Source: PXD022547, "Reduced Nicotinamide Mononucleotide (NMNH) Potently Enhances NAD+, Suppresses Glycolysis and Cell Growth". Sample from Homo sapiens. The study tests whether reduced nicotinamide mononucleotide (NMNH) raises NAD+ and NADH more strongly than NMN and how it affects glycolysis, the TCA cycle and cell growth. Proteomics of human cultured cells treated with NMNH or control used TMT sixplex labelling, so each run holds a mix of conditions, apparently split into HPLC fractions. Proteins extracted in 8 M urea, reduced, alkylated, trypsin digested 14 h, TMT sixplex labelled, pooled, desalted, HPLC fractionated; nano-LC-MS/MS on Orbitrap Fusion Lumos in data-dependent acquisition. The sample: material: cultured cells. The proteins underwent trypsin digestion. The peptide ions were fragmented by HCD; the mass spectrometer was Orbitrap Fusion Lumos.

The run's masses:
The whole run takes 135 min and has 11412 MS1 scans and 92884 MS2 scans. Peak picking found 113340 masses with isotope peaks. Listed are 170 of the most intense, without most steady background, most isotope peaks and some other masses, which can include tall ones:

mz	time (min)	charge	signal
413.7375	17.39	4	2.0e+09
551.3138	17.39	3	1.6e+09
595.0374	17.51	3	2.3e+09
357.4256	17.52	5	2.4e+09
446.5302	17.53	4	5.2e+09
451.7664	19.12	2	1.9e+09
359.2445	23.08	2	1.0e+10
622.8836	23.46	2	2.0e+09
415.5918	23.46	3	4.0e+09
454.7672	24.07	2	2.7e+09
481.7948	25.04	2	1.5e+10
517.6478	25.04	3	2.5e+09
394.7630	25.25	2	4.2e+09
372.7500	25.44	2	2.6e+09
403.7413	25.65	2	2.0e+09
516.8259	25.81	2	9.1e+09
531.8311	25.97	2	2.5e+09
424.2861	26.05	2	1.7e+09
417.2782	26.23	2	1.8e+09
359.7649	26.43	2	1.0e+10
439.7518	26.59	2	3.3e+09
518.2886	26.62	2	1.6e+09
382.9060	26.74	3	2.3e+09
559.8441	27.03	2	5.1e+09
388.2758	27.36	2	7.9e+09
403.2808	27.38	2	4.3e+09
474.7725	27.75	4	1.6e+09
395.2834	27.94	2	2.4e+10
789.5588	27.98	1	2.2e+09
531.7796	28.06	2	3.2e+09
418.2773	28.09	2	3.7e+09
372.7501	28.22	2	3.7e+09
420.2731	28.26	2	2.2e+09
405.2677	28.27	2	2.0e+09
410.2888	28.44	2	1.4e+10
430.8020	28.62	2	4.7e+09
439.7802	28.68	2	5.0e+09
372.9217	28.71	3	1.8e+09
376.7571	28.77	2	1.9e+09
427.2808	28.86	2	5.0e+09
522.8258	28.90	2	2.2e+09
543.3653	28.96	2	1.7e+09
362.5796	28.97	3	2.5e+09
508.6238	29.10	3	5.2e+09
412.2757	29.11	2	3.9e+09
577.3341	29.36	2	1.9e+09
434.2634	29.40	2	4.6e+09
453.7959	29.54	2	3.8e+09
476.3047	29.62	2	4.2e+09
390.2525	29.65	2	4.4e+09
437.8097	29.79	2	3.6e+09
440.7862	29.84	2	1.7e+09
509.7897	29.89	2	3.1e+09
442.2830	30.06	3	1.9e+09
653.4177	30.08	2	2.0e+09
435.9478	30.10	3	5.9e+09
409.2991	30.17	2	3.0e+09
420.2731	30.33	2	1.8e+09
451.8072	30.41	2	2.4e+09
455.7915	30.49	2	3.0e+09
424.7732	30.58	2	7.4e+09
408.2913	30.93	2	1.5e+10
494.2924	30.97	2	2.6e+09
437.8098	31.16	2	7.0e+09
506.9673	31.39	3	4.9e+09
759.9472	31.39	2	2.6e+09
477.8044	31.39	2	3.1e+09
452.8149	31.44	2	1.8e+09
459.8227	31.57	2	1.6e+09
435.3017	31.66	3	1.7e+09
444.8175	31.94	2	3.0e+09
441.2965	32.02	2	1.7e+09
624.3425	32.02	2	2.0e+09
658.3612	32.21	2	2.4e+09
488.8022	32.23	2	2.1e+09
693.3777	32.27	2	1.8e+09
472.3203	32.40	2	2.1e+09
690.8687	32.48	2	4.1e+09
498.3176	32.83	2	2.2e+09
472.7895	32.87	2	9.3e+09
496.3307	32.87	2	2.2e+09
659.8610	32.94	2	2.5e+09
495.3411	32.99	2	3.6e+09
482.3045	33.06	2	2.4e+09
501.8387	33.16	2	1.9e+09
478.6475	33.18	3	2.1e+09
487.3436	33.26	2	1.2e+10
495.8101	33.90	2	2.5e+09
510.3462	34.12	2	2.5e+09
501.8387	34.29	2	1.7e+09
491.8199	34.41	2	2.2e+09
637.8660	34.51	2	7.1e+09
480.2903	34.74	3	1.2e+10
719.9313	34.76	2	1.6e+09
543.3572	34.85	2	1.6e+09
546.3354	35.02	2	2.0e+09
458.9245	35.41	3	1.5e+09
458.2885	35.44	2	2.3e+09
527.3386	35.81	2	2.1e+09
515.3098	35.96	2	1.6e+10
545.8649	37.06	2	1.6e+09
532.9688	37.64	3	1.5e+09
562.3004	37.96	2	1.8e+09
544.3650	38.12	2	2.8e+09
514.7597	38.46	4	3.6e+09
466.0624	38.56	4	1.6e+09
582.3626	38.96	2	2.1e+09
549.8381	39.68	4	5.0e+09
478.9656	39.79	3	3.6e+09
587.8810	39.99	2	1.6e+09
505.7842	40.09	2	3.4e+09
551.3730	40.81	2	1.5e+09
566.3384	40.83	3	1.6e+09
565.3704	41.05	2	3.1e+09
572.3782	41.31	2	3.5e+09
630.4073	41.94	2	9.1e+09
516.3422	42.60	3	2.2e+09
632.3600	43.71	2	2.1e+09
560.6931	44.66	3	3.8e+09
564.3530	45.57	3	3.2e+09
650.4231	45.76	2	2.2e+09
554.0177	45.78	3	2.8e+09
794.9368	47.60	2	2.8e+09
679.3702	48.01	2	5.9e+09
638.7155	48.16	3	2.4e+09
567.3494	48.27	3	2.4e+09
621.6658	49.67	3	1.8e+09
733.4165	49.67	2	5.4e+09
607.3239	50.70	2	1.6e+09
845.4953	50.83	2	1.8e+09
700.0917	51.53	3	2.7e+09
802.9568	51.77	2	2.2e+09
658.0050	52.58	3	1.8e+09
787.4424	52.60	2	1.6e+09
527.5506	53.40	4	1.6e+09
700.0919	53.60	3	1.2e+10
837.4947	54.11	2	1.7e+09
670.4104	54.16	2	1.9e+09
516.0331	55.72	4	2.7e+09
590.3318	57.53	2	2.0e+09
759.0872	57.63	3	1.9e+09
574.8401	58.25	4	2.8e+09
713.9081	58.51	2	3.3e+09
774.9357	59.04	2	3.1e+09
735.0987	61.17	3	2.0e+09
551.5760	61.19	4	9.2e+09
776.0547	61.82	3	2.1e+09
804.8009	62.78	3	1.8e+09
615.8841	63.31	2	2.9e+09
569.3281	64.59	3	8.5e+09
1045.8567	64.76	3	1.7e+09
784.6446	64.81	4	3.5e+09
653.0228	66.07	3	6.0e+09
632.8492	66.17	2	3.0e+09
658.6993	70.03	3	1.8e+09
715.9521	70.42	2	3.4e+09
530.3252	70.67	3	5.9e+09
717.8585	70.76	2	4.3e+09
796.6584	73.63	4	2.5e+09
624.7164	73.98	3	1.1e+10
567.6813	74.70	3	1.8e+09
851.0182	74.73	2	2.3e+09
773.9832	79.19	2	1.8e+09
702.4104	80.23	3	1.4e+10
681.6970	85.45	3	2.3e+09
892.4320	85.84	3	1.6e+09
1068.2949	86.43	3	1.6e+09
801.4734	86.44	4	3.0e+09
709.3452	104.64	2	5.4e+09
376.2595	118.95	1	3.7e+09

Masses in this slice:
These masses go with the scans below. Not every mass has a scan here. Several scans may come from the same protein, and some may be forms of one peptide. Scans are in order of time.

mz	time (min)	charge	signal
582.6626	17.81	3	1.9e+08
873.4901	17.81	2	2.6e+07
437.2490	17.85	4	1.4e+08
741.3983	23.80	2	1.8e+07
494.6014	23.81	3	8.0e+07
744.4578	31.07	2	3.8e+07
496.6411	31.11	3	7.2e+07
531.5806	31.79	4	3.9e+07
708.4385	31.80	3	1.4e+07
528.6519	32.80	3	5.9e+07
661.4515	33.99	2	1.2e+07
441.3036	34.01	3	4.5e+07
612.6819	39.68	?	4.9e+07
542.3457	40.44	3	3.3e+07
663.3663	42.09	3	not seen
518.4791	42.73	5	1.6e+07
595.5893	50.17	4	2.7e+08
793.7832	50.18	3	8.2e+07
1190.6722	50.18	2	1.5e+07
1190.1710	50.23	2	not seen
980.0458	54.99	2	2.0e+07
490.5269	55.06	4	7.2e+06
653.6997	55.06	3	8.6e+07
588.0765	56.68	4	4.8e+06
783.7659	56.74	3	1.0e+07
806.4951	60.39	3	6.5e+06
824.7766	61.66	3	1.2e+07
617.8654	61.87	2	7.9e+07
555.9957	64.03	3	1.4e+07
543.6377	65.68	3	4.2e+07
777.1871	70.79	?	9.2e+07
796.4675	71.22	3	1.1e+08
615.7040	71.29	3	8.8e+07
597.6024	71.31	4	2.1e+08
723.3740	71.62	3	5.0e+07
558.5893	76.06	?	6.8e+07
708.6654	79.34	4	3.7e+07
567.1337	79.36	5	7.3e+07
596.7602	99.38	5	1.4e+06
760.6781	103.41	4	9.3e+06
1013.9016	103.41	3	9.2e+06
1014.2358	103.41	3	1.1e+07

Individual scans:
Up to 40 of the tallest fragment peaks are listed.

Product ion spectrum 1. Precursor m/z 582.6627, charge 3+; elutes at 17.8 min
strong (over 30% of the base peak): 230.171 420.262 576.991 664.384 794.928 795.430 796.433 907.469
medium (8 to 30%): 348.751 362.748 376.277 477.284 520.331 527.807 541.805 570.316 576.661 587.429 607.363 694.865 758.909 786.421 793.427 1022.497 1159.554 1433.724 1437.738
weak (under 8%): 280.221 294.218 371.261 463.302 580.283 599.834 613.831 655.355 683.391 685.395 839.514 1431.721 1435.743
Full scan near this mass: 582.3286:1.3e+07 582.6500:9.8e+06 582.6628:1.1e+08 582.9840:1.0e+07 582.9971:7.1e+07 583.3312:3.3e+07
Proposed sequence: [TMT6plex]-K[TMT6plex]HDNEGSGSK[TMT6plex]
Est. probability: 99%
Alternative assignments: nothing close
Protein: X-ray repair cross-complementing protein 6 (XRCC6, P12956)
Peak labels: 420.262: b3++; 576.991: precursor-NH3+++; 907.469: y7; 230.171: cleaved tag; 664.384: y5; 576.661: precursor-H2O+++; 541.805: b5++; 477.284: b4++; 520.331: y3; 1022.497: y8; 570.316: b6++; 607.363: y4; 1159.554: y9; 793.427: y6; 587.429: b1; 362.748: b2++; 376.277: y1; 294.218: b1++; 580.283: y9++; 613.831: b7++; 839.514: b3

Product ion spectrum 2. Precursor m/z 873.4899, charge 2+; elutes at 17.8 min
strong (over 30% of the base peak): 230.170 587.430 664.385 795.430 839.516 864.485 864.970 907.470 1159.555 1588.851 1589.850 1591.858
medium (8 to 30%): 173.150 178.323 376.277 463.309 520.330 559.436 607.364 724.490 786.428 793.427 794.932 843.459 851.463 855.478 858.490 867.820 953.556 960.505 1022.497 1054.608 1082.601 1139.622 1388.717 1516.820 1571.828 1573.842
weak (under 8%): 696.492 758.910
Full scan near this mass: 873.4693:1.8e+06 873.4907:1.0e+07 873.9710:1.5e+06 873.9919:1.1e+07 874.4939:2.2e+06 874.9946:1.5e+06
Same neutral mass as scan 1, at another charge and at about the same time. Shared peaks include scan 1's y1, y3, y4, y5, y6, y7, y8 and y9.
Proposed sequence: [TMT6plex]-K[TMT6plex]HDNEGSGSK[TMT6plex]
Est. probability: 99%
Alternative assignments: nothing close
Protein: X-ray repair cross-complementing protein 6 (XRCC6, P12956)
Peak labels: 864.485: precursor-H2O++; 839.516: b3; 230.170: cleaved tag; 907.470: y7; 1159.555: y9; 587.430: b1; 664.385: y5; 1022.497: y8; 1082.601: b5; 724.490: b2; 376.277: y1; 559.436: a1; 520.330: y3; 953.556: b4; 793.427: y6; 1054.608: a5; 463.309: y2; 607.364: y4; 1139.622: b6; 696.492: a2

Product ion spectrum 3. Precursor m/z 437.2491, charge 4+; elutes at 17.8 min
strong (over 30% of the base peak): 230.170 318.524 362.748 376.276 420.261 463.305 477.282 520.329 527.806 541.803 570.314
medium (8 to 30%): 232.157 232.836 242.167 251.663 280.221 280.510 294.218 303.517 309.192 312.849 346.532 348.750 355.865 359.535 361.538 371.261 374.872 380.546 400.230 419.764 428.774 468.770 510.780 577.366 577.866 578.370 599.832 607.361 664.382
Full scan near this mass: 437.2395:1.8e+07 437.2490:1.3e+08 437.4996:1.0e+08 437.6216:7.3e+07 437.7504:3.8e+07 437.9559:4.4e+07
The same neutral mass as scan 1, at another charge and at about the same time. Recurring here: that scan's b3++, b4++, b5++, b6++, y1, y3, y4 and y5.
Proposed sequence: [TMT6plex]-K[TMT6plex]HDNEGSGSK[TMT6plex]
Est. probability: 99%
Alternative assignments: nothing close
Protein: X-ray repair cross-complementing protein 6 (XRCC6, P12956)
Peak labels: 420.261: b3++; 376.276: y1; 520.329: y3; 477.282: b4++; 463.305: y2; 230.170: cleaved tag; 318.524: b4+++; 570.314: b6++; 362.748: b2++; 541.803: b5++; 607.361: y4; 280.510: b3+++; 361.538: b5+++; 664.382: y5; 251.663: y3-H2O++; 294.218: b1++; 380.546: b6+++; 242.167: b2+++; 468.770: b4-NH3++; 232.157: y2++

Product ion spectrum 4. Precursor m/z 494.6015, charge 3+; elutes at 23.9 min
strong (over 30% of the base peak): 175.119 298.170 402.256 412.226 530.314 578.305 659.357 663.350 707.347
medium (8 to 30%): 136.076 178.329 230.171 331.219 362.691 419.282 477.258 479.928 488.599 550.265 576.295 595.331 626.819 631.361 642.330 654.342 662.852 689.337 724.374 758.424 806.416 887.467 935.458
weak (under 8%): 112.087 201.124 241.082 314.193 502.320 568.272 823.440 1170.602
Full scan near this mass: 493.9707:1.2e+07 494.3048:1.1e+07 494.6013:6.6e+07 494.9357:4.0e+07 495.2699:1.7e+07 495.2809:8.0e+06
Proposed sequence: [TMT6plex]-TAQEVETYRR
Est. probability: 99%
Alternative assignments: nothing close
Protein: Probable ATP-dependent RNA helicase DDX5 (DDX5, P17844)
Peak labels: 659.357: b4; 530.314: b3; 175.119: y1; 402.256: b2; 707.347: y5-NH3; 298.170: y4++; 412.226: y6++; 578.305: y4-NH3; 631.361: a4; 230.171: cleaved tag; 331.219: b1; 488.599: precursor-H2O+++; 806.416: y6-NH3; 758.424: b5; 477.258: y3-NH3; 724.374: y5; 654.342: b9++; 595.331: y4; 887.467: b6; 576.295: y9++; 935.458: y7-NH3; 136.076: immonium Y; 642.330: b4-NH3; 550.265: int ETYR; 362.691: y5++; 112.087: immonium R-NH3; 502.320: a3; 314.193: y2-NH3; 823.440: y6

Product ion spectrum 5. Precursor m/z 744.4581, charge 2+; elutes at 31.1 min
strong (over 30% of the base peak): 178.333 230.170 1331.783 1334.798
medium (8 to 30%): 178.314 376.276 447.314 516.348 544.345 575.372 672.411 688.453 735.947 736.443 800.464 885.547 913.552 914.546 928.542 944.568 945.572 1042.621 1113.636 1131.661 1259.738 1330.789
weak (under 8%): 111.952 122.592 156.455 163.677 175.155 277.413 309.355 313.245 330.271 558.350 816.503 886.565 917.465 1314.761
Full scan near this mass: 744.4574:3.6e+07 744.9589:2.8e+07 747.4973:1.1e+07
Proposed sequence: K[TMT6plex]WQQLQAK[TMT6plex]
Est. probability: 85%
Alternative assignments: nothing close
Protein: Pre-mRNA-processing-splicing factor 8 (PRPF8, Q6P2Q9)
Peak labels: 230.170: cleaved tag; 376.276: y1; 800.464: b4; 575.372: y3; 544.345: b2; 447.314: y2; 672.411: b3; 736.443: precursor-NH3++ isotope; 688.453: y4; 1113.636: y7-NH3; 913.552: b5; 735.947: precursor-NH3++; 885.547: a5; 516.348: a2; 945.572: y6 isotope; 944.568: y6; 816.503: y5; 330.271: a1; 558.350: y3-NH3

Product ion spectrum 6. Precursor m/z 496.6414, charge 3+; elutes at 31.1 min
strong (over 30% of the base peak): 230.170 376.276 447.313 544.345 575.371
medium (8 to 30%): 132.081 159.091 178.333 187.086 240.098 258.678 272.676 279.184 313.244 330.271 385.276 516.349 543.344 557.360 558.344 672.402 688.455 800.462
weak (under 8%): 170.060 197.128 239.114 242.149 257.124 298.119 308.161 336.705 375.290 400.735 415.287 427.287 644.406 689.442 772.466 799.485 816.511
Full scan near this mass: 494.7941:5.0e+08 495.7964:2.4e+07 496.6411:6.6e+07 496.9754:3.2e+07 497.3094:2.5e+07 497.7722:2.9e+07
Same neutral mass as scan 5, in a different charge state and at about the same time. Shared peaks include that scan's b2, b3, b4, y1, y2, y3, y4 and y5.
Proposed sequence: K[TMT6plex]WQQLQAK[TMT6plex]
Est. probability: 85%
Alternative assignments: [TMT6plex]-KWQQLQAK[TMT6plex], 10%
Localization is not certain.
Protein: Pre-mRNA-processing-splicing factor 8 (PRPF8, Q6P2Q9)
Peak labels, taking the likeliest candidate: 230.170: cleaved tag; 447.313: y2; 544.345: b2; 575.371: y3; 376.276: y1; 672.402: b3; 688.455: y4; 558.344: y3-NH3; 516.349: a2; 800.462: b4; 272.676: b2++; 330.271: a1; 159.091: immonium W; 557.360: y3-H2O; 816.511: y5; 799.485: y5-NH3; 772.466: a4; 644.406: a3; 336.705: b3++; 242.149: int QL; 400.735: b4++; 257.124: int QQ

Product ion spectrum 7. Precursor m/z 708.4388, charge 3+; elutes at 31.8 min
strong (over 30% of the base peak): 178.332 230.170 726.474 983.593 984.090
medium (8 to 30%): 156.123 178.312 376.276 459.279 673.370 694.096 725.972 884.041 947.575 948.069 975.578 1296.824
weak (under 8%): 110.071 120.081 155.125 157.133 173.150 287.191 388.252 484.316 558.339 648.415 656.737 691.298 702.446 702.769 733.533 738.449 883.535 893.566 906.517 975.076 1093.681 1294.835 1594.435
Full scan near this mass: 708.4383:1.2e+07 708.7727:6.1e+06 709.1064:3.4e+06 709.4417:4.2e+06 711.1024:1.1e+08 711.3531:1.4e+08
Proposed sequence: [TMT6plex]-GATVDK[TMT6plex]TVC[Carbamidomethyl]K[TMT6plex]K[TMT6plex]
Est. probability: 99%
Alternative assignments: nothing close
Protein: Pre-mRNA-processing-splicing factor 8 (PRPF8, Q6P2Q9)
Peak labels: 230.170: cleaved tag; 726.474: y6++ isotope; 673.370: b5; 725.972: y6++; 376.276: y1; 884.041: y9++ isotope; 459.279: b3; 558.339: b4; 702.769: precursor-NH3+++; 1093.681: y5; 893.566: y3; 883.535: y9++; 702.446: precursor-H2O+++; 287.191: b1; 733.533: y2

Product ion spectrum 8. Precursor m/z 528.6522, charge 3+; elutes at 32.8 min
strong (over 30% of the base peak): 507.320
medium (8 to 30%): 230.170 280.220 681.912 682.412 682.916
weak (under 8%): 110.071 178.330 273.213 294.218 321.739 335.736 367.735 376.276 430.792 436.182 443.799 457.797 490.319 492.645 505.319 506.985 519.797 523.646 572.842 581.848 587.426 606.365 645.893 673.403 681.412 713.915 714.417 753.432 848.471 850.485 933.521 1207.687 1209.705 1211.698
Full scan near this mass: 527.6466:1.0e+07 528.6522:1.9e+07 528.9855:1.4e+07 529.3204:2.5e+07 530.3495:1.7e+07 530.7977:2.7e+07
Proposed sequence: [TMT6plex]-K[TMT6plex]M[Oxidation]PFTEK[TMT6plex]
Est. probability: 90%
Alternative assignments: nothing close
Protein: X-ray repair cross-complementing protein 6 (XRCC6, P12956)
Peak labels: 507.320: precursor-CH4SO+++; 230.170: cleaved tag; 850.485: y5; 376.276: y1; 606.365: y3; 505.319: y2; 933.521: y6-CH4SO; 294.218: b1++; 587.426: b1; 753.432: y4; 367.735: b2++

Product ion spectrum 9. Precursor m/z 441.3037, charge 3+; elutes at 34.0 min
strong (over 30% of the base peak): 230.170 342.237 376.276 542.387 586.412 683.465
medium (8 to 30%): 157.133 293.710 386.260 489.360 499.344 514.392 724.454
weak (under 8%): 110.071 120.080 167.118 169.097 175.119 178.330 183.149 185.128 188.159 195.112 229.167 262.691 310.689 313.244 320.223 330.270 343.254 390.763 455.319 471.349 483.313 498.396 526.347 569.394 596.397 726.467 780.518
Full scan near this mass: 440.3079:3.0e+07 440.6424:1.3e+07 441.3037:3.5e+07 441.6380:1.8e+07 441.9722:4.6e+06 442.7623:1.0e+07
Proposed sequence: ALK[TMT6plex]PPPIK[TMT6plex]
Est. probability: 99%
Alternative assignments: nothing close
Protein: X-ray repair cross-complementing protein 6 (XRCC6, P12956)
Peak labels: 230.170: cleaved tag; 586.412: y3; 342.237: y4++; 376.276: y1; 683.465: y4; 542.387: b3; 293.710: y3++; 489.360: y2; 157.133: a2; 514.392: a3; 390.763: y5++; 780.518: y5; 471.349: y2-H2O; 167.118: b2-H2O; 455.319: int K[TMT6plex]P; 195.112: int PP; 320.223: b4++; 262.691: b3-H2O++; 569.394: y6++; 185.128: b2

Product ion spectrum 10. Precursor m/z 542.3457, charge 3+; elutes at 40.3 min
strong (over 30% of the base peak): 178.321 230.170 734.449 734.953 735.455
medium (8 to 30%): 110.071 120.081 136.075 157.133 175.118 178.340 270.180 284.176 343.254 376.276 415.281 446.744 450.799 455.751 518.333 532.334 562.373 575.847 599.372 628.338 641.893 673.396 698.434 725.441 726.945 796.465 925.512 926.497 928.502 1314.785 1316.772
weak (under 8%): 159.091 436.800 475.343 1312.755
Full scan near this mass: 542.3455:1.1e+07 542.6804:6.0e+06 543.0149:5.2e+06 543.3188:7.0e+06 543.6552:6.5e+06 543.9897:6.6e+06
Proposed sequence: [TMT6plex]-LK[TMT6plex]EAYSVK[TMT6plex]
Est. probability: 99%
Alternative assignments: nothing close
Protein: Pre-mRNA-processing-splicing factor 8 (PRPF8, Q6P2Q9)
Peak labels: 230.170: cleaved tag; 376.276: y1; 415.281: b3++; 725.441: y4; 450.799: b4++; 562.373: y3; 532.334: b5++; 136.075: immonium Y; 641.893: y7++; 925.512: y6; 575.847: b6++; 343.254: b1; 475.343: y2

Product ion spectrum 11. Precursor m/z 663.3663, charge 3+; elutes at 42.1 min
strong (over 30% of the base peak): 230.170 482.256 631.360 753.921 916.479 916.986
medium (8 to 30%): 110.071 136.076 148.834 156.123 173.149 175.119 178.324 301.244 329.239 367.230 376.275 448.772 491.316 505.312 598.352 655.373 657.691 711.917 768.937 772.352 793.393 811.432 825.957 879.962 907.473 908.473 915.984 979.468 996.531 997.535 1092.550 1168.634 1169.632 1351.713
Proposed sequence: [TMT6plex]-HDGK[TMT6plex]LWNLNNYR
Est. probability: 99%
Alternative assignments: nothing close
Protein: Pre-mRNA-processing-splicing factor 8 (PRPF8, Q6P2Q9)
Peak labels: 230.170: cleaved tag; 753.921: y10++; 482.256: b2; 655.373: b7++; 811.432: y11++; 175.119: y1; 110.071: immonium H; 825.957: b10++; 136.076: immonium Y; 979.468: y7; 768.937: b9++; 367.230: b1; 505.312: b5++; 793.393: y6; 657.691: precursor-NH3+++; 448.772: b4++; 1092.550: y8; 598.352: b6++; 711.917: b8++

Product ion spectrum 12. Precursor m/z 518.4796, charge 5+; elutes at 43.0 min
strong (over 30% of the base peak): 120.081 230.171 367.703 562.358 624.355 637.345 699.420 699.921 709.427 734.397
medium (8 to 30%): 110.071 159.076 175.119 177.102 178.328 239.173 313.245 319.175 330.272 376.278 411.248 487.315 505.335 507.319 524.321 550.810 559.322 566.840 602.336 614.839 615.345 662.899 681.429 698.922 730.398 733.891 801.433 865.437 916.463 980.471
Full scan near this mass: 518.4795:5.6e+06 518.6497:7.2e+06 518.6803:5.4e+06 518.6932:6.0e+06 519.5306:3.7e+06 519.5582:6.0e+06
Proposed sequence: K[TMT6plex]FGFVDAQK[TMT6plex]EDMPPEHVR
Est. probability: 99%
Alternative assignments: nothing close
Protein: Pre-mRNA-processing-splicing factor 8 (PRPF8, Q6P2Q9)
Peak labels: 230.171: cleaved tag; 120.081: immonium F; 734.397: y6; 637.345: y5; 562.358: b3; 709.427: b4; 367.703: y6++; 681.429: a4; 505.335: b2; 602.336: int K[TMT6plex]ED; 865.437: y7; 330.272: a1; 175.119: y1; 733.891: y10++; 319.175: y5++; 110.071: immonium H; 411.248: y3; 980.471: y8; 730.398: int QK[TMT6plex]ED

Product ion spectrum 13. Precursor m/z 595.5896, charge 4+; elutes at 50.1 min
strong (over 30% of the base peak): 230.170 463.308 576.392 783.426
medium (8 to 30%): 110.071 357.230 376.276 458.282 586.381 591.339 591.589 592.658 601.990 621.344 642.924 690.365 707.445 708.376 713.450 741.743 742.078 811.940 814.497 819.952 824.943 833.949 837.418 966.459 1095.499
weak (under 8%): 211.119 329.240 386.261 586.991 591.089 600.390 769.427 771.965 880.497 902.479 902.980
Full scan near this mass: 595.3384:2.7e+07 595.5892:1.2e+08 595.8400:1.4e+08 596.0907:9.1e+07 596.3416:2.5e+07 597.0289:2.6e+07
Proposed sequence: [TMT6plex]-VEYSEEELK[TMT6plex]THISK[TMT6plex]
Est. probability: 99%
Alternative assignments: nothing close
Protein: X-ray repair cross-complementing protein 6 (XRCC6, P12956)
Peak labels: 463.308: y2; 576.392: y3; 230.170: cleaved tag; 783.426: b9++; 837.418: b5; 110.071: immonium H; 833.949: b10++; 621.344: b3; 1095.499: b7; 824.943: b10-H2O++; 458.282: b2; 966.459: b6; 708.376: b4; 591.339: precursor-NH3++++; 586.381: y6++; 376.276: y1; 713.450: y4; 642.924: y7++; 814.497: y5; 690.365: b4-H2O; 707.445: y8++; 601.990: b11+++; 591.589: precursor-NH3++++ isotope; 357.230: y4++; 771.965: y9++; 329.240: b1; 591.089: precursor-H2O++++; 902.980: b11++ isotope; 600.390: int ELK[TMT6plex]; 902.479: b11++

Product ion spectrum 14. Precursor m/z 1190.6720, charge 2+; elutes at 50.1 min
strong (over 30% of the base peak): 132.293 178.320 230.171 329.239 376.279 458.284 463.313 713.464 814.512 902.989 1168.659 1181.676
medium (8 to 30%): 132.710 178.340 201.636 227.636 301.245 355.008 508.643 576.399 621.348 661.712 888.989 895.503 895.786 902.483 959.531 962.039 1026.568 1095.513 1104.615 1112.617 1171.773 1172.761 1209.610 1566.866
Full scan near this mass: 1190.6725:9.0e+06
Proposed sequence: [TMT6plex]-VEYSEEELK[TMT6plex]THISK[TMT6plex] as its M+1 isotope
Est. probability: 99%
Alternative assignments: nothing close
Protein: X-ray repair cross-complementing protein 6 (XRCC6, P12956)
Peak labels: 1181.676: precursor-NH3++; 230.171: cleaved tag; 902.989: b11++ isotope; 458.284: b2; 463.313: y2; 713.464: y4; 376.279: y1; 329.239: b1; 814.512: y5; 1171.773: y6; 576.399: y3; 301.245: a1; 902.483: b11++; 1095.513: b7; 621.348: b3

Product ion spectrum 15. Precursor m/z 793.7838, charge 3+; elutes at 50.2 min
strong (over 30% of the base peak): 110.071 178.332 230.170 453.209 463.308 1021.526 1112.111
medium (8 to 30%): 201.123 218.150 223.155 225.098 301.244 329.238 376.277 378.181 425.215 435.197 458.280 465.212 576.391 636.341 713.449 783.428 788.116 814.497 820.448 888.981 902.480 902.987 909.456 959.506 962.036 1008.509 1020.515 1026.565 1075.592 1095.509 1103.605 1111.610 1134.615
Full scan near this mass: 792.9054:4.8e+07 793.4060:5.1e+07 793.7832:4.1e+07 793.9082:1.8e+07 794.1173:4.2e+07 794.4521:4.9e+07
The same neutral mass as scan 13, in a different charge state and at about the same time. Shared peaks include that scan's b7, b9++, b11++, y1, y2, y3, y4 and y5.
Proposed sequence: [TMT6plex]-VEYSEEELK[TMT6plex]THISK[TMT6plex]
Est. probability: 99%
Alternative assignments: nothing close
Protein: X-ray repair cross-complementing protein 6 (XRCC6, P12956)
Peak labels: 230.170: cleaved tag; 463.308: y2; 110.071: immonium H; 458.280: b2; 814.497: y5; 576.391: y3; 783.428: b9++; 902.987: b11++ isotope; 376.277: y1; 329.238: b1; 1095.509: b7; 301.244: a1; 713.449: y4; 788.116: precursor-NH3+++; 902.480: b11++; 223.155: y2-H2O++

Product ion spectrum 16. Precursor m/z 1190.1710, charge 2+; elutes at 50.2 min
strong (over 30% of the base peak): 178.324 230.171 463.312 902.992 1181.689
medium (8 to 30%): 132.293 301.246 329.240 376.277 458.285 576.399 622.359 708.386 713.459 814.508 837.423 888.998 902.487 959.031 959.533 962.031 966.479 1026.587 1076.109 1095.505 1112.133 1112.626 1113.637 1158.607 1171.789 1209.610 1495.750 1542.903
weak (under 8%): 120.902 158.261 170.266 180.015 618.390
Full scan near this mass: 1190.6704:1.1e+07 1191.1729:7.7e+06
The same neutral mass as scan 13, at another charge and at about the same time. Recurring here: scan 13's b6, b7, b11++, y1, y2, y3, y4 and y5.
Proposed sequence: [TMT6plex]-VEYSEEELK[TMT6plex]THISK[TMT6plex]
Est. probability: 99%
Alternative assignments: nothing close
Protein: X-ray repair cross-complementing protein 6 (XRCC6, P12956)
Peak labels: 1181.689: precursor-NH3++; 230.171: cleaved tag; 463.312: y2; 814.508: y5; 458.285: b2; 713.459: y4; 329.240: b1; 576.399: y3; 959.533: b12++ isotope; 376.277: y1; 837.423: b5; 1095.505: b7; 959.031: b12++; 1171.789: y6; 708.386: b4; 902.487: b11++; 301.246: a1; 1542.903: y9; 966.479: b6

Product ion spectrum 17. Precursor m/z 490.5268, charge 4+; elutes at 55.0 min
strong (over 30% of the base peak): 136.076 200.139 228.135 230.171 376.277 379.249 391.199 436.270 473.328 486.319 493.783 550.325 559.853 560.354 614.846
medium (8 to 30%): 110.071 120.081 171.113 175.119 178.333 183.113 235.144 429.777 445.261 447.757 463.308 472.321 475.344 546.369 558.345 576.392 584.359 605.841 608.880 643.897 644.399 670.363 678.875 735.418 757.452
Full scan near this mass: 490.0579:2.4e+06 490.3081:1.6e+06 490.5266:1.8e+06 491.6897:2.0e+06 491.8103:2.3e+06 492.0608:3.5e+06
Proposed sequence: NIYVLQELDNPGAK[TMT6plex]R
Est. probability: 99%
Alternative assignments: nothing close
Protein: X-ray repair cross-complementing protein 6 (XRCC6, P12956)
Peak labels: 200.139: a2; 391.199: b3; 436.270: y6++; 228.135: b2; 136.076: immonium Y; 614.846: y9++; 493.783: y7++; 230.171: cleaved tag; 550.325: y8++; 379.249: y5++; 670.363: y10-NH3++; 735.418: y11++; 678.875: y10++; 605.841: y9-H2O++; 175.119: y1

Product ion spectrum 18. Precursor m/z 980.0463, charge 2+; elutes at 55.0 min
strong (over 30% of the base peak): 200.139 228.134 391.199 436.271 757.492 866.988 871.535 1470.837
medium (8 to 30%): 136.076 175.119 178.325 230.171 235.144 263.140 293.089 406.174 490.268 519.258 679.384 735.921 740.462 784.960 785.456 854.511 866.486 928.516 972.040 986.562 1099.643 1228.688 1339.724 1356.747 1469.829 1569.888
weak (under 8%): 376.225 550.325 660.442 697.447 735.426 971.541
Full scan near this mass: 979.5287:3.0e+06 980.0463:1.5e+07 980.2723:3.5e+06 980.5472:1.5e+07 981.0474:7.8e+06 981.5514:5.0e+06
The same neutral mass as scan 17, in a different charge state and at about the same time. Recurring here: that scan's b2, b3, y1, y8++ and y11++.
Proposed sequence: NIYVLQELDNPGAK[TMT6plex]R
Est. probability: 99%
Alternative assignments: nothing close
Protein: X-ray repair cross-complementing protein 6 (XRCC6, P12956)
Peak labels: 200.139: a2; 391.199: b3; 871.535: y6; 228.134: b2; 757.492: y5; 1470.837: y11 isotope; 136.076: immonium Y; 490.268: b4; 1356.747: y10; 1469.829: y11; 1228.688: y9; 986.562: y7; 1099.643: y8; 230.171: cleaved tag; 175.119: y1; 866.486: y13++; 1339.724: y10-NH3; 740.462: y5-NH3; 854.511: y6-NH3; 785.456: y12++ isotope; 235.144: int YV-CO; 263.140: int YV; 784.960: y12++; 735.426: y11++; 376.225: int IYV; 971.541: precursor-NH3++; 550.325: y8++; 660.442: y4

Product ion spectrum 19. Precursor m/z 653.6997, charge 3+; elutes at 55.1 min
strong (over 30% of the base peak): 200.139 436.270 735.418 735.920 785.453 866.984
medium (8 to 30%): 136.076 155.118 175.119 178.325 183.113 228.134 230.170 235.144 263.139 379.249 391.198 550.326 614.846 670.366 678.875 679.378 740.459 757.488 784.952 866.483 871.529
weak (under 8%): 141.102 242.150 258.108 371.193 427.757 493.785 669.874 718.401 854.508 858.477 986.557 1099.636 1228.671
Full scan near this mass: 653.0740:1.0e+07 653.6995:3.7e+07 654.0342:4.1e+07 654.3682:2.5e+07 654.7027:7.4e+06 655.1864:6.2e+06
The same neutral mass as scan 18, in a different charge state and at about the same time. The peaks in common include that scan's y5, y6, y7, y8, y8++, y11++, y12++ and y13++.
Proposed sequence: NIYVLQELDNPGAK[TMT6plex]R
Est. probability: 99%
Alternative assignments: nothing close
Protein: X-ray repair cross-complementing protein 6 (XRCC6, P12956)
Peak labels: 200.139: a2; 735.920: y11++ isotope; 436.270: y6++; 735.418: y11++; 136.076: immonium Y; 391.198: b3; 679.378: y10++ isotope; 228.134: b2; 678.875: y10++; 614.846: y9++; 235.144: int YV-CO; 866.483: y13++; 784.952: y12++; 550.326: y8++; 670.366: y10-NH3++; 379.249: y5++; 871.529: y6; 263.139: int YV; 757.488: y5; 230.170: cleaved tag; 175.119: y1; 740.459: y5-NH3; 242.150: int LQ; 493.785: y7++; 986.557: y7; 669.874: y10-H2O++; 1099.636: y8; 854.508: y6-NH3; 371.193: int LQE; 427.757: y6-NH3++; 258.108: int QE

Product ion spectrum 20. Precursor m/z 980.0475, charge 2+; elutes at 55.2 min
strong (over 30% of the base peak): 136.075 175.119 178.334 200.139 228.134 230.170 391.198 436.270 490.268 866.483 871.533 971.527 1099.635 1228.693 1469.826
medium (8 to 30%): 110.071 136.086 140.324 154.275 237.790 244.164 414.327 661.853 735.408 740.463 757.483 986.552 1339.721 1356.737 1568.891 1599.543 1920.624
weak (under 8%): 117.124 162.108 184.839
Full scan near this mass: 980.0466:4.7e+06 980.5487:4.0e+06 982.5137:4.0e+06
The same neutral mass as scan 17, at another charge and at about the same time. Shared peaks include scan 17's b2, b3, y1 and y11++.
Proposed sequence: NIYVLQELDNPGAK[TMT6plex]R
Est. probability: 99%
Alternative assignments: nothing close
Protein: X-ray repair cross-complementing protein 6 (XRCC6, P12956)
Peak labels: 200.139: a2; 391.198: b3; 871.533: y6; 1469.826: y11; 228.134: b2; 230.170: cleaved tag; 136.075: immonium Y; 1228.693: y9; 490.268: b4; 866.483: y13++; 1099.635: y8; 971.527: precursor-NH3++; 175.119: y1; 1356.737: y10; 757.483: y5; 1339.721: y10-NH3; 1568.891: y12; 986.552: y7; 740.463: y5-NH3; 735.408: y11++

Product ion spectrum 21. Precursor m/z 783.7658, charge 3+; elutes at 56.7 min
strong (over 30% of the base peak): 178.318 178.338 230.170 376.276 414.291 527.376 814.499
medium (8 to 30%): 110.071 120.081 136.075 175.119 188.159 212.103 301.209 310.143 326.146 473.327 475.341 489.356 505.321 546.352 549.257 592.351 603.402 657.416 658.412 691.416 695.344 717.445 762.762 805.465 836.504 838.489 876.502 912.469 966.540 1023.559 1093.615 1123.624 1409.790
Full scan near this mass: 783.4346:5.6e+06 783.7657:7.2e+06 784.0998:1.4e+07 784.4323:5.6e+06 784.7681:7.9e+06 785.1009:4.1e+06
Proposed sequence: STK[TMT6plex]TGTAYTFFTPNNIK[TMT6plex]
Est. probability: 99%
Alternative assignments: nothing close
Protein: Probable ATP-dependent RNA helicase DDX5 (DDX5, P17844)
Peak labels: 230.170: cleaved tag; 376.276: y1; 814.499: y5; 120.081: immonium F; 136.075: immonium Y; 717.445: y4; 603.402: y3; 876.502: b7; 326.146: int PNN; 489.356: y2; 805.465: b6; 546.352: b3

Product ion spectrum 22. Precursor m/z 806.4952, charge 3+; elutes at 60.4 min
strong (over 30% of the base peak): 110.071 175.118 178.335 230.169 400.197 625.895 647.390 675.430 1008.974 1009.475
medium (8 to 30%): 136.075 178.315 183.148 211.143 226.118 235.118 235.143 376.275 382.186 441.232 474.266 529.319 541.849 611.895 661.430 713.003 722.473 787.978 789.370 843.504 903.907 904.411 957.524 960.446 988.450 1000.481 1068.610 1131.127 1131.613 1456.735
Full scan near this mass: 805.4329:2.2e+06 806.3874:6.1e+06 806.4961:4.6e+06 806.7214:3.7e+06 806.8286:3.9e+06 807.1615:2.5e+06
Proposed sequence: [TMT6plex]-GLEVPK[TMT6plex]PAVPQPVPSSK[TMT6plex]
Est. probability: 90%
Alternative assignments: nothing close
Protein: Polycomb group RING finger protein 6 (PCGF6, Q9BYE7)
Peak labels: 647.390: y4; 230.169: cleaved tag; 625.895: b8++; 675.430: b9++; 843.504: y6; 541.849: b6++; 376.275: y1; 1068.610: y8; 787.978: b11++; 529.319: b3; 722.473: int PK[TMT6plex]PAV

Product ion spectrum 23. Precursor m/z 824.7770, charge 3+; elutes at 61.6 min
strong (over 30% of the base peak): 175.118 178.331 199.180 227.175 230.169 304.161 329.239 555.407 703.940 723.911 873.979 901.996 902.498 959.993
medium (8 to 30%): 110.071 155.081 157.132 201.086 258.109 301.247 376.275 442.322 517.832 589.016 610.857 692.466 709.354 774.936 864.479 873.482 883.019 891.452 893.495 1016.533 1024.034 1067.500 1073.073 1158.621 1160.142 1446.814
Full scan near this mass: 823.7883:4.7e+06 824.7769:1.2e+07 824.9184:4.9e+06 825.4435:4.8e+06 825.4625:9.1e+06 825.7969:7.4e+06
Proposed sequence: none found

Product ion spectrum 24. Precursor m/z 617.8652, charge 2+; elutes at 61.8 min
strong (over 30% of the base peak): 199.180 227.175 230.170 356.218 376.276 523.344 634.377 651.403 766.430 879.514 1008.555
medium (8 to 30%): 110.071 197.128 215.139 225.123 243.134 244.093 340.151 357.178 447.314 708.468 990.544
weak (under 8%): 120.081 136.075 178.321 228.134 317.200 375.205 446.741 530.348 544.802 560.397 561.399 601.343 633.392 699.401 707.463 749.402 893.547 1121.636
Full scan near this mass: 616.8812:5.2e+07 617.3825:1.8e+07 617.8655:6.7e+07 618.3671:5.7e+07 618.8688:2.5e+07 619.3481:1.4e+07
Proposed sequence: ILELDQFK[TMT6plex]
Est. probability: 99%
Alternative assignments: nothing close
Protein: X-ray repair cross-complementing protein 6 (XRCC6, P12956)
Peak labels: 376.276: y1; 766.430: y4; 199.180: a2; 523.344: y2; 651.403: y3; 227.175: b2; 879.514: y5; 1008.555: y6; 634.377: y3-NH3; 356.218: b3; 230.170: cleaved tag; 243.134: int LE; 215.139: int LE-CO; 990.544: y6-H2O; 244.093: int DQ; 357.178: int LDQ; 225.123: int LE-H2O; 749.402: y4-NH3; 633.392: y3-H2O; 120.081: immonium F; 375.205: y4-NH3++; 1121.636: y7

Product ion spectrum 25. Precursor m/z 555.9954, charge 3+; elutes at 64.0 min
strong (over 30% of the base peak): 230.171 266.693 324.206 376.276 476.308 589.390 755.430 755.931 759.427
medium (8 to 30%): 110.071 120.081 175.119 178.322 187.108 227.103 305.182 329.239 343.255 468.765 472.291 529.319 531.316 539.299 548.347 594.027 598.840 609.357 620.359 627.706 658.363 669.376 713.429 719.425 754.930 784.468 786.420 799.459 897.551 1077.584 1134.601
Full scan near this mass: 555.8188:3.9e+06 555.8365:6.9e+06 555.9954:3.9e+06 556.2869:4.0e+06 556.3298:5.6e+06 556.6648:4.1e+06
Proposed sequence: [TMT6plex]-VFLPFADDK[TMT6plex]R
Est. probability: 99%
Alternative assignments: nothing close
Protein: X-ray repair cross-complementing protein 6 (XRCC6, P12956)
Peak labels: 266.693: y2++; 230.171: cleaved tag; 589.390: b3; 324.206: y3++; 476.308: b2; 1077.584: y7; 1134.601: b8; 669.376: y9++; 120.081: immonium F; 329.239: b1; 175.119: y1; 539.299: y7++

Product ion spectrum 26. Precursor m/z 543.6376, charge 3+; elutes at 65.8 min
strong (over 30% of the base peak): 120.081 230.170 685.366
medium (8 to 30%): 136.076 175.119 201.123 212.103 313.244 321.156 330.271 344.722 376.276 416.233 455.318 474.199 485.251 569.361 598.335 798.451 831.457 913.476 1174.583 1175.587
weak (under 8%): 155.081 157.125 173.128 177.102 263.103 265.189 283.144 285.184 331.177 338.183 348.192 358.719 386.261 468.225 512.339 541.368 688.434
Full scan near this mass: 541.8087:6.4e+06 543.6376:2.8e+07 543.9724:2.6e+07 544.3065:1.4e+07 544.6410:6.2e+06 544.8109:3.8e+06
Proposed sequence: K[TMT6plex]PGGFDISLFYR
Est. probability: 98%
Alternative assignments: nothing close
Protein: X-ray repair cross-complementing protein 6 (XRCC6, P12956)
Peak labels: 230.170: cleaved tag; 685.366: y5; 120.081: immonium F; 798.451: y6; 913.476: y7; 831.457: b6; 569.361: b4; 598.335: y4; 485.251: y3; 175.119: y1; 455.318: b2; 1175.587: y10 isotope; 201.123: int IS; 330.271: a1; 474.199: int PGGFD; 416.233: b6++; 321.156: y2-NH3; 1174.583: y10; 212.103: int PGG; 136.076: immonium Y; 285.184: b4++; 468.225: y3-NH3; 338.183: y2; 512.339: b3; 173.128: int IS-CO; 155.081: int PG; 358.719: b5++; 541.368: a4; 263.103: int FD; 348.192: int SLF

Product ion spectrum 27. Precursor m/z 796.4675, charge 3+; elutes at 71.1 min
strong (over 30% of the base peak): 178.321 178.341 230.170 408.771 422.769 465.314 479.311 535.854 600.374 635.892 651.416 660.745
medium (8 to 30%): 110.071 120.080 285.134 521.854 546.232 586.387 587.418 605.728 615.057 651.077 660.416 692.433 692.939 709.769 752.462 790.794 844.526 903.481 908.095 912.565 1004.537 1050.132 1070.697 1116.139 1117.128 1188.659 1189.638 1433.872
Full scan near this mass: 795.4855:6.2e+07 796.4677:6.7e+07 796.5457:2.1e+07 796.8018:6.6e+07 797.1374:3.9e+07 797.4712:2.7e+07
Proposed sequence: [TMT6plex]-K[TMT6plex]QELLEALTK[TMT6plex]HFQD
Est. probability: 99%
Alternative assignments: nothing close
Protein: X-ray repair cross-complementing protein 6 (XRCC6, P12956)
Peak labels: 230.170: cleaved tag; 422.769: b3++; 600.374: b6++; 635.892: b7++; 479.311: b4++; 535.854: b5++; 692.939: b8++ isotope; 1004.537: y6; 285.134: int HF; 692.433: b8++; 790.794: precursor-NH3+++; 844.526: b3; 546.232: y4; 110.071: immonium H; 903.481: y5; 1070.697: b5; 1188.659: y8; 120.080: immonium F

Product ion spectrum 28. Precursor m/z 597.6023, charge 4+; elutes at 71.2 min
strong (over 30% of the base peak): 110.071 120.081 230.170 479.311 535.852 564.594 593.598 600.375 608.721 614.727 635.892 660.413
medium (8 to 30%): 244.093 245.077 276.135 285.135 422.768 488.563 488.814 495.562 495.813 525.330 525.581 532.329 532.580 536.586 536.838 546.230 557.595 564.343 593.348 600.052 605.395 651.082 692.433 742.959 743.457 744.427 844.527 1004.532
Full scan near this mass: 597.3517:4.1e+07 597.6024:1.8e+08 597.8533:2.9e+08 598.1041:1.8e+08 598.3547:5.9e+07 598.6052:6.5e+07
Same neutral mass as scan 27, at another charge and at about the same time. The peaks in common include scan 27's b3++, b4++, b5++, b6++, b7++, b8++, y4 and y6.
Proposed sequence: [TMT6plex]-K[TMT6plex]QELLEALTK[TMT6plex]HFQD
Est. probability: 99%
Alternative assignments: nothing close
Protein: X-ray repair cross-complementing protein 6 (XRCC6, P12956)
Peak labels: 614.727: b10+++; 600.375: b6++; 635.892: b7++; 660.413: b11+++; 110.071: immonium H; 230.170: cleaved tag; 593.598: precursor-NH3++++ isotope; 535.852: b5++; 479.311: b4++; 120.081: immonium F; 422.768: b3++; 593.348: precursor-NH3++++; 692.433: b8++; 244.093: y2-H2O; 276.135: int FQ; 546.230: y4; 285.135: int HF; 743.457: b9++ isotope; 742.959: b9++; 245.077: y2-NH3; 844.527: b3; 1004.532: y6

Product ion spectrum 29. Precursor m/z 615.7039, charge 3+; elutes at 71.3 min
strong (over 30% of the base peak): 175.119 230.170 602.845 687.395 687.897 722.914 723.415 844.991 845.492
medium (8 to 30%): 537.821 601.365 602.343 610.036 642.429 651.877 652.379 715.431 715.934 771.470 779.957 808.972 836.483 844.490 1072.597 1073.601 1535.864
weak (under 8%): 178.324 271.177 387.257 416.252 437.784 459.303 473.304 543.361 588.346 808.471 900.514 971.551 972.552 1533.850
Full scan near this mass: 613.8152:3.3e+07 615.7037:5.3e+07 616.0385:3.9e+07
Proposed sequence: [TMT6plex]-WK[TMT6plex]TAEEVAALIR
Est. probability: 99%
Alternative assignments: nothing close
Protein: Pre-mRNA-processing-splicing factor 8 (PRPF8, Q6P2Q9)
Peak labels: 687.897: b8++ isotope; 175.119: y1; 687.395: b8++; 602.845: b6++ isotope; 230.170: cleaved tag; 722.914: b9++; 602.343: b6++; 652.379: b7++ isotope; 651.877: b7++; 537.821: b5++; 1073.601: y10 isotope; 1072.597: y10; 771.470: y7; 642.429: y6; 715.431: y11++; 271.177: y2-NH3; 387.257: b2++; 900.514: y8; 473.304: b4++; 543.361: y5; 972.552: y9 isotope; 971.551: y9; 416.252: b1; 437.784: b3++

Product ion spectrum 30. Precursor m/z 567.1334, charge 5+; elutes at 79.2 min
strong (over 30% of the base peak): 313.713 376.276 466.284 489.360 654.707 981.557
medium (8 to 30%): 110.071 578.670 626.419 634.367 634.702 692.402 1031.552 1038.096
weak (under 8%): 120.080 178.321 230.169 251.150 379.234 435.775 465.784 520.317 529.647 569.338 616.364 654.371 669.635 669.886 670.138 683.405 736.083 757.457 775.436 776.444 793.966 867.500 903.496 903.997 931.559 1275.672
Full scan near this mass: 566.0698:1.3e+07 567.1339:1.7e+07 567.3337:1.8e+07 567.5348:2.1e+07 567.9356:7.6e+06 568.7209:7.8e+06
Proposed sequence: [TMT6plex]-TK[TMT6plex]AGDLRDTGIFLDLMHLK[TMT6plex]
Est. probability: 99%
Alternative assignments: nothing close
Protein: X-ray repair cross-complementing protein 6 (XRCC6, P12956)
Peak labels: 654.707: b14+++; 466.284: b5++; 489.360: y2; 376.276: y1; 981.557: b14++; 313.713: y3++; 110.071: immonium H; 626.419: y3; 634.702: y14+++ isotope; 634.367: y14+++; 692.402: b15+++; 578.670: b12+++; 1038.096: b15++; 230.169: cleaved tag; 529.647: b11+++; 867.500: b12++; 120.080: immonium F; 757.457: y4; 616.364: b13+++; 435.775: y5++; 793.966: b11++; 379.234: y4++; 931.559: b5; 251.150: int HL; 736.083: b16+++

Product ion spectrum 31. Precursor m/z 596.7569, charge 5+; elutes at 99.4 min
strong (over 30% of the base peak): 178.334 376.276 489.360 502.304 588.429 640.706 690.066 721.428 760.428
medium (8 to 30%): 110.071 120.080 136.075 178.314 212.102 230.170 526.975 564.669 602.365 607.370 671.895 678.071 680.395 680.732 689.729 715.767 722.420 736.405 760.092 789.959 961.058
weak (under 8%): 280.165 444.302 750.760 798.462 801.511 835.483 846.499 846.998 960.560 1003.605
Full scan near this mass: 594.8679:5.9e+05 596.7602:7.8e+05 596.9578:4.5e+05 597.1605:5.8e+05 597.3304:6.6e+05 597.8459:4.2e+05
Proposed sequence: [TMT6plex]-K[TMT6plex]GMLDPLEVHLLDFPN[Deamidated]IVIK[TMT6plex]
Est. probability: 85%
Alternative assignments: nothing close
Protein: Pre-mRNA-processing-splicing factor 8 (PRPF8, Q6P2Q9)
Peak labels: 640.706: b13+++; 489.360: y2; 376.276: y1; 760.428: b16+++; 502.304: b5++; 588.429: y3; 721.428: b9++; 690.066: b14+++ isotope; 526.975: b10+++; 671.895: b8++; 564.669: b11+++; 689.729: b14+++; 120.080: immonium F; 602.365: b12+++; 230.170: cleaved tag; 789.959: b10++; 110.071: immonium H; 961.058: b13++ isotope; 607.370: b7++; 960.560: b13++; 1003.605: b5; 846.998: b11++ isotope; 846.499: b11++

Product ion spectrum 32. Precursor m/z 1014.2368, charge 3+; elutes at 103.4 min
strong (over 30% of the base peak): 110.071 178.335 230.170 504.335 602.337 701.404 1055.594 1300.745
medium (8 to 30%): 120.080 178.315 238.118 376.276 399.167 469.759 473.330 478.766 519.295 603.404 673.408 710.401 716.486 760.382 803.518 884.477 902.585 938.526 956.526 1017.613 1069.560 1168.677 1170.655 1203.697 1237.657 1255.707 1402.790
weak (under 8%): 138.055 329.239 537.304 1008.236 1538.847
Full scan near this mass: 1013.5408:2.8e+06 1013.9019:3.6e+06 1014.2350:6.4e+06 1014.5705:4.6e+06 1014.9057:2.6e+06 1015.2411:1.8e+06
Proposed sequence: [TMT6plex]-VGSEVPGTVISFVTHPWDVSLVQK[TMT6plex] as its M+1 isotope
Est. probability: 99%
Alternative assignments: nothing close
Protein: Probable ATP-dependent RNA helicase DDX28 (DDX28, Q9NUL7)
Peak labels: 701.404: b5; 1300.745: y9; 110.071: immonium H; 602.337: b4; 230.170: cleaved tag; 504.335: y2; 1055.594: b9; 803.518: y5; 956.526: b8; 376.276: y1; 603.404: y3; 120.080: immonium F; 1168.677: b10; 399.167: int PWD; 902.585: y6; 1017.613: y7; 710.401: y10-H2O++; 1255.707: b11; 673.408: a5; 1203.697: y8; 1402.790: b12; 716.486: y4; 1069.560: b18++; 329.239: b1; 1008.236: precursor-NH3+++; 1538.847: y11

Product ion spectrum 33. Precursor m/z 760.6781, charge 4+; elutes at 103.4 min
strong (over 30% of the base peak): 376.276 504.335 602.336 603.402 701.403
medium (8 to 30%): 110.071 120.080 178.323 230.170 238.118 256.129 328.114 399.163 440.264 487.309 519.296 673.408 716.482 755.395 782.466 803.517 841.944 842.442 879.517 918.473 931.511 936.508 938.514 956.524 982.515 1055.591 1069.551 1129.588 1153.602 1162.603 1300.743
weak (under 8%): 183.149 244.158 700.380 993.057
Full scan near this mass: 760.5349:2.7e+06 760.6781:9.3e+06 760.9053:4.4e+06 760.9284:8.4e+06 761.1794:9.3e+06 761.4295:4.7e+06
Proposed sequence: [TMT6plex]-VGSEVPGTVISFVTHPWDVSLVQK[TMT6plex]
Est. probability: 99%
Alternative assignments: nothing close
Protein: Probable ATP-dependent RNA helicase DDX28 (DDX28, Q9NUL7)
Peak labels: 701.403: b5; 504.335: y2; 602.336: b4; 376.276: y1; 603.402: y3; 1300.743: y9; 1153.602: b20-H2O++; 1069.551: b18++; 120.080: immonium F; 238.118: int PGT-H2O; 938.514: b8-H2O; 230.170: cleaved tag; 110.071: immonium H; 487.309: y2-NH3; 956.524: b8; 1055.591: b9; 673.408: a5; 1162.603: b20++; 803.517: y5; 936.508: y14++; 256.129: int PGT; 399.163: int PWD; 716.482: y4; 993.057: y15++; 244.158: y2-NH3++

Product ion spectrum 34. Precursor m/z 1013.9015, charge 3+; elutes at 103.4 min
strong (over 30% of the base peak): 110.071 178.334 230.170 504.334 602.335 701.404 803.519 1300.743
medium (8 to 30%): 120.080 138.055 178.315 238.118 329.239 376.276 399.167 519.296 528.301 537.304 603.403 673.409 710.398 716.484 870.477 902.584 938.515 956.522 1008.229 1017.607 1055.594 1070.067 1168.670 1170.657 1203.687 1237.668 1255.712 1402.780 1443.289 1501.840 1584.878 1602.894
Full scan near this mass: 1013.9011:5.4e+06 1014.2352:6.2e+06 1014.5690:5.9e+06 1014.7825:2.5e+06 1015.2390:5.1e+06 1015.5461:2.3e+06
Same neutral mass as scan 33, at another charge and at about the same time. Shared peaks include that scan's b8, b9, y1, y2, y3, y4, y5 and y9.
Proposed sequence: [TMT6plex]-VGSEVPGTVISFVTHPWDVSLVQK[TMT6plex]
Est. probability: 99%
Alternative assignments: nothing close
Protein: Probable ATP-dependent RNA helicase DDX28 (DDX28, Q9NUL7)
Peak labels: 1300.743: y9; 701.404: b5; 110.071: immonium H; 230.170: cleaved tag; 602.335: b4; 504.334: y2; 803.519: y5; 1055.594: b9; 956.522: b8; 376.276: y1; 902.584: y6; 603.403: y3; 120.080: immonium F; 1017.607: y7; 399.167: int PWD; 710.398: y10-H2O++; 1168.670: b10; 1255.712: b11; 1203.687: y8; 938.515: b8-H2O; 716.484: y4; 673.409: a5; 329.239: b1; 1501.840: b13; 1584.878: b14-H2O; 1602.894: b14; 1008.229: precursor-NH3+++; 870.477: b15++; 1402.780: b12

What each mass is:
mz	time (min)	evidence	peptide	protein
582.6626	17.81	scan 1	[TMT6plex]-K[TMT6plex]HDNEGSGSK[TMT6plex]	XRCC6
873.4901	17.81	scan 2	[TMT6plex]-K[TMT6plex]HDNEGSGSK[TMT6plex]	XRCC6
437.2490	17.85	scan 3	[TMT6plex]-K[TMT6plex]HDNEGSGSK[TMT6plex]	XRCC6
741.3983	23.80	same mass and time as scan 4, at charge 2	[TMT6plex]-TAQEVETYRR	DDX5
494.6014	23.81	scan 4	[TMT6plex]-TAQEVETYRR	DDX5
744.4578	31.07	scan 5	K[TMT6plex]WQQLQAK[TMT6plex]	PRPF8
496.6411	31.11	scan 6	K[TMT6plex]WQQLQAK[TMT6plex] (site uncertain)	PRPF8
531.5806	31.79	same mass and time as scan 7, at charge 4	[TMT6plex]-GATVDK[TMT6plex]TVC[Carbamidomethyl]K[TMT6plex]K[TMT6plex]	PRPF8
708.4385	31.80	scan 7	[TMT6plex]-GATVDK[TMT6plex]TVC[Carbamidomethyl]K[TMT6plex]K[TMT6plex]	PRPF8
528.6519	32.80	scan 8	[TMT6plex]-K[TMT6plex]M[Oxidation]PFTEK[TMT6plex]	XRCC6
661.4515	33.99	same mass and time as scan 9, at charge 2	ALK[TMT6plex]PPPIK[TMT6plex]	XRCC6
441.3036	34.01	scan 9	ALK[TMT6plex]PPPIK[TMT6plex]	XRCC6
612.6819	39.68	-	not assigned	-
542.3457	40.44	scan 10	[TMT6plex]-LK[TMT6plex]EAYSVK[TMT6plex]	PRPF8
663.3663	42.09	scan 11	[TMT6plex]-HDGK[TMT6plex]LWNLNNYR	PRPF8
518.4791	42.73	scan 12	K[TMT6plex]FGFVDAQK[TMT6plex]EDMPPEHVR	PRPF8
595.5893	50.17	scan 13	[TMT6plex]-VEYSEEELK[TMT6plex]THISK[TMT6plex]	XRCC6
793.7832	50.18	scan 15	[TMT6plex]-VEYSEEELK[TMT6plex]THISK[TMT6plex]	XRCC6
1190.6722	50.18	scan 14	[TMT6plex]-VEYSEEELK[TMT6plex]THISK[TMT6plex] as its M+1 isotope	XRCC6
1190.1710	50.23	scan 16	[TMT6plex]-VEYSEEELK[TMT6plex]THISK[TMT6plex]	XRCC6
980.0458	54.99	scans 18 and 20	NIYVLQELDNPGAK[TMT6plex]R	XRCC6
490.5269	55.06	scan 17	NIYVLQELDNPGAK[TMT6plex]R	XRCC6
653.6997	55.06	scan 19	NIYVLQELDNPGAK[TMT6plex]R	XRCC6
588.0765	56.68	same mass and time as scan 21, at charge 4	STK[TMT6plex]TGTAYTFFTPNNIK[TMT6plex]	DDX5
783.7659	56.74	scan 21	STK[TMT6plex]TGTAYTFFTPNNIK[TMT6plex]	DDX5
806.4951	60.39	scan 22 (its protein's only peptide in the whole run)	[TMT6plex]-GLEVPK[TMT6plex]PAVPQPVPSSK[TMT6plex]	PCGF6 (rests on one peptide)
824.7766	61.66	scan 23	not assigned	-
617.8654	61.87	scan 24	ILELDQFK[TMT6plex]	XRCC6
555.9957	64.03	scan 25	[TMT6plex]-VFLPFADDK[TMT6plex]R	XRCC6
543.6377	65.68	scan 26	K[TMT6plex]PGGFDISLFYR	XRCC6
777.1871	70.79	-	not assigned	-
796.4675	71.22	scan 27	[TMT6plex]-K[TMT6plex]QELLEALTK[TMT6plex]HFQD	XRCC6
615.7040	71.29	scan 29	[TMT6plex]-WK[TMT6plex]TAEEVAALIR	PRPF8
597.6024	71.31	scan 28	[TMT6plex]-K[TMT6plex]QELLEALTK[TMT6plex]HFQD	XRCC6
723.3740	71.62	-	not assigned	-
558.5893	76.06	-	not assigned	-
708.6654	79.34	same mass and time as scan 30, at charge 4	[TMT6plex]-TK[TMT6plex]AGDLRDTGIFLDLMHLK[TMT6plex]	XRCC6
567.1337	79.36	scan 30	[TMT6plex]-TK[TMT6plex]AGDLRDTGIFLDLMHLK[TMT6plex]	XRCC6
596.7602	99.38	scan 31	[TMT6plex]-K[TMT6plex]GMLDPLEVHLLDFPN[Deamidated]IVIK[TMT6plex]	PRPF8
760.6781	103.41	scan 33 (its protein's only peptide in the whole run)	[TMT6plex]-VGSEVPGTVISFVTHPWDVSLVQK[TMT6plex]	DDX28 (rests on one peptide)
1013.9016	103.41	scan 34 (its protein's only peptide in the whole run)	[TMT6plex]-VGSEVPGTVISFVTHPWDVSLVQK[TMT6plex]	DDX28 (rests on one peptide)
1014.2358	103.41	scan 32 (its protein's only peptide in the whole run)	[TMT6plex]-VGSEVPGTVISFVTHPWDVSLVQK[TMT6plex] as its M+1 isotope	DDX28 (rests on one peptide)

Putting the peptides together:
- Scans 1, 2, 3, 8, 9, 13, 14, 15, 16, 17, 18, 19, 20, 24, 25, 26, 27, 28 and 30: 10 peptides of X-ray repair cross-complementing protein 6 (XRCC6, P12956). These scans cover residues 101-123, 188-218, 280-287, 435-451, 544-553, 557-570 and 596-609 of its 609 residues.
- Scans 4 and 21: 2 peptides of Probable ATP-dependent RNA helicase DDX5 (DDX5, P17844). These scans cover residues 69-78 and 435-451 of its 614 residues.
- Scans 5, 6, 7, 10, 11, 12, 29 and 31: 7 peptides of Pre-mRNA-processing-splicing factor 8 (PRPF8, Q6P2Q9). These scans cover residues 36-43, 50-67, 764-774, 846-853, 1460-1471, 1839-1850 and 1866-1885 of its 2335 residues.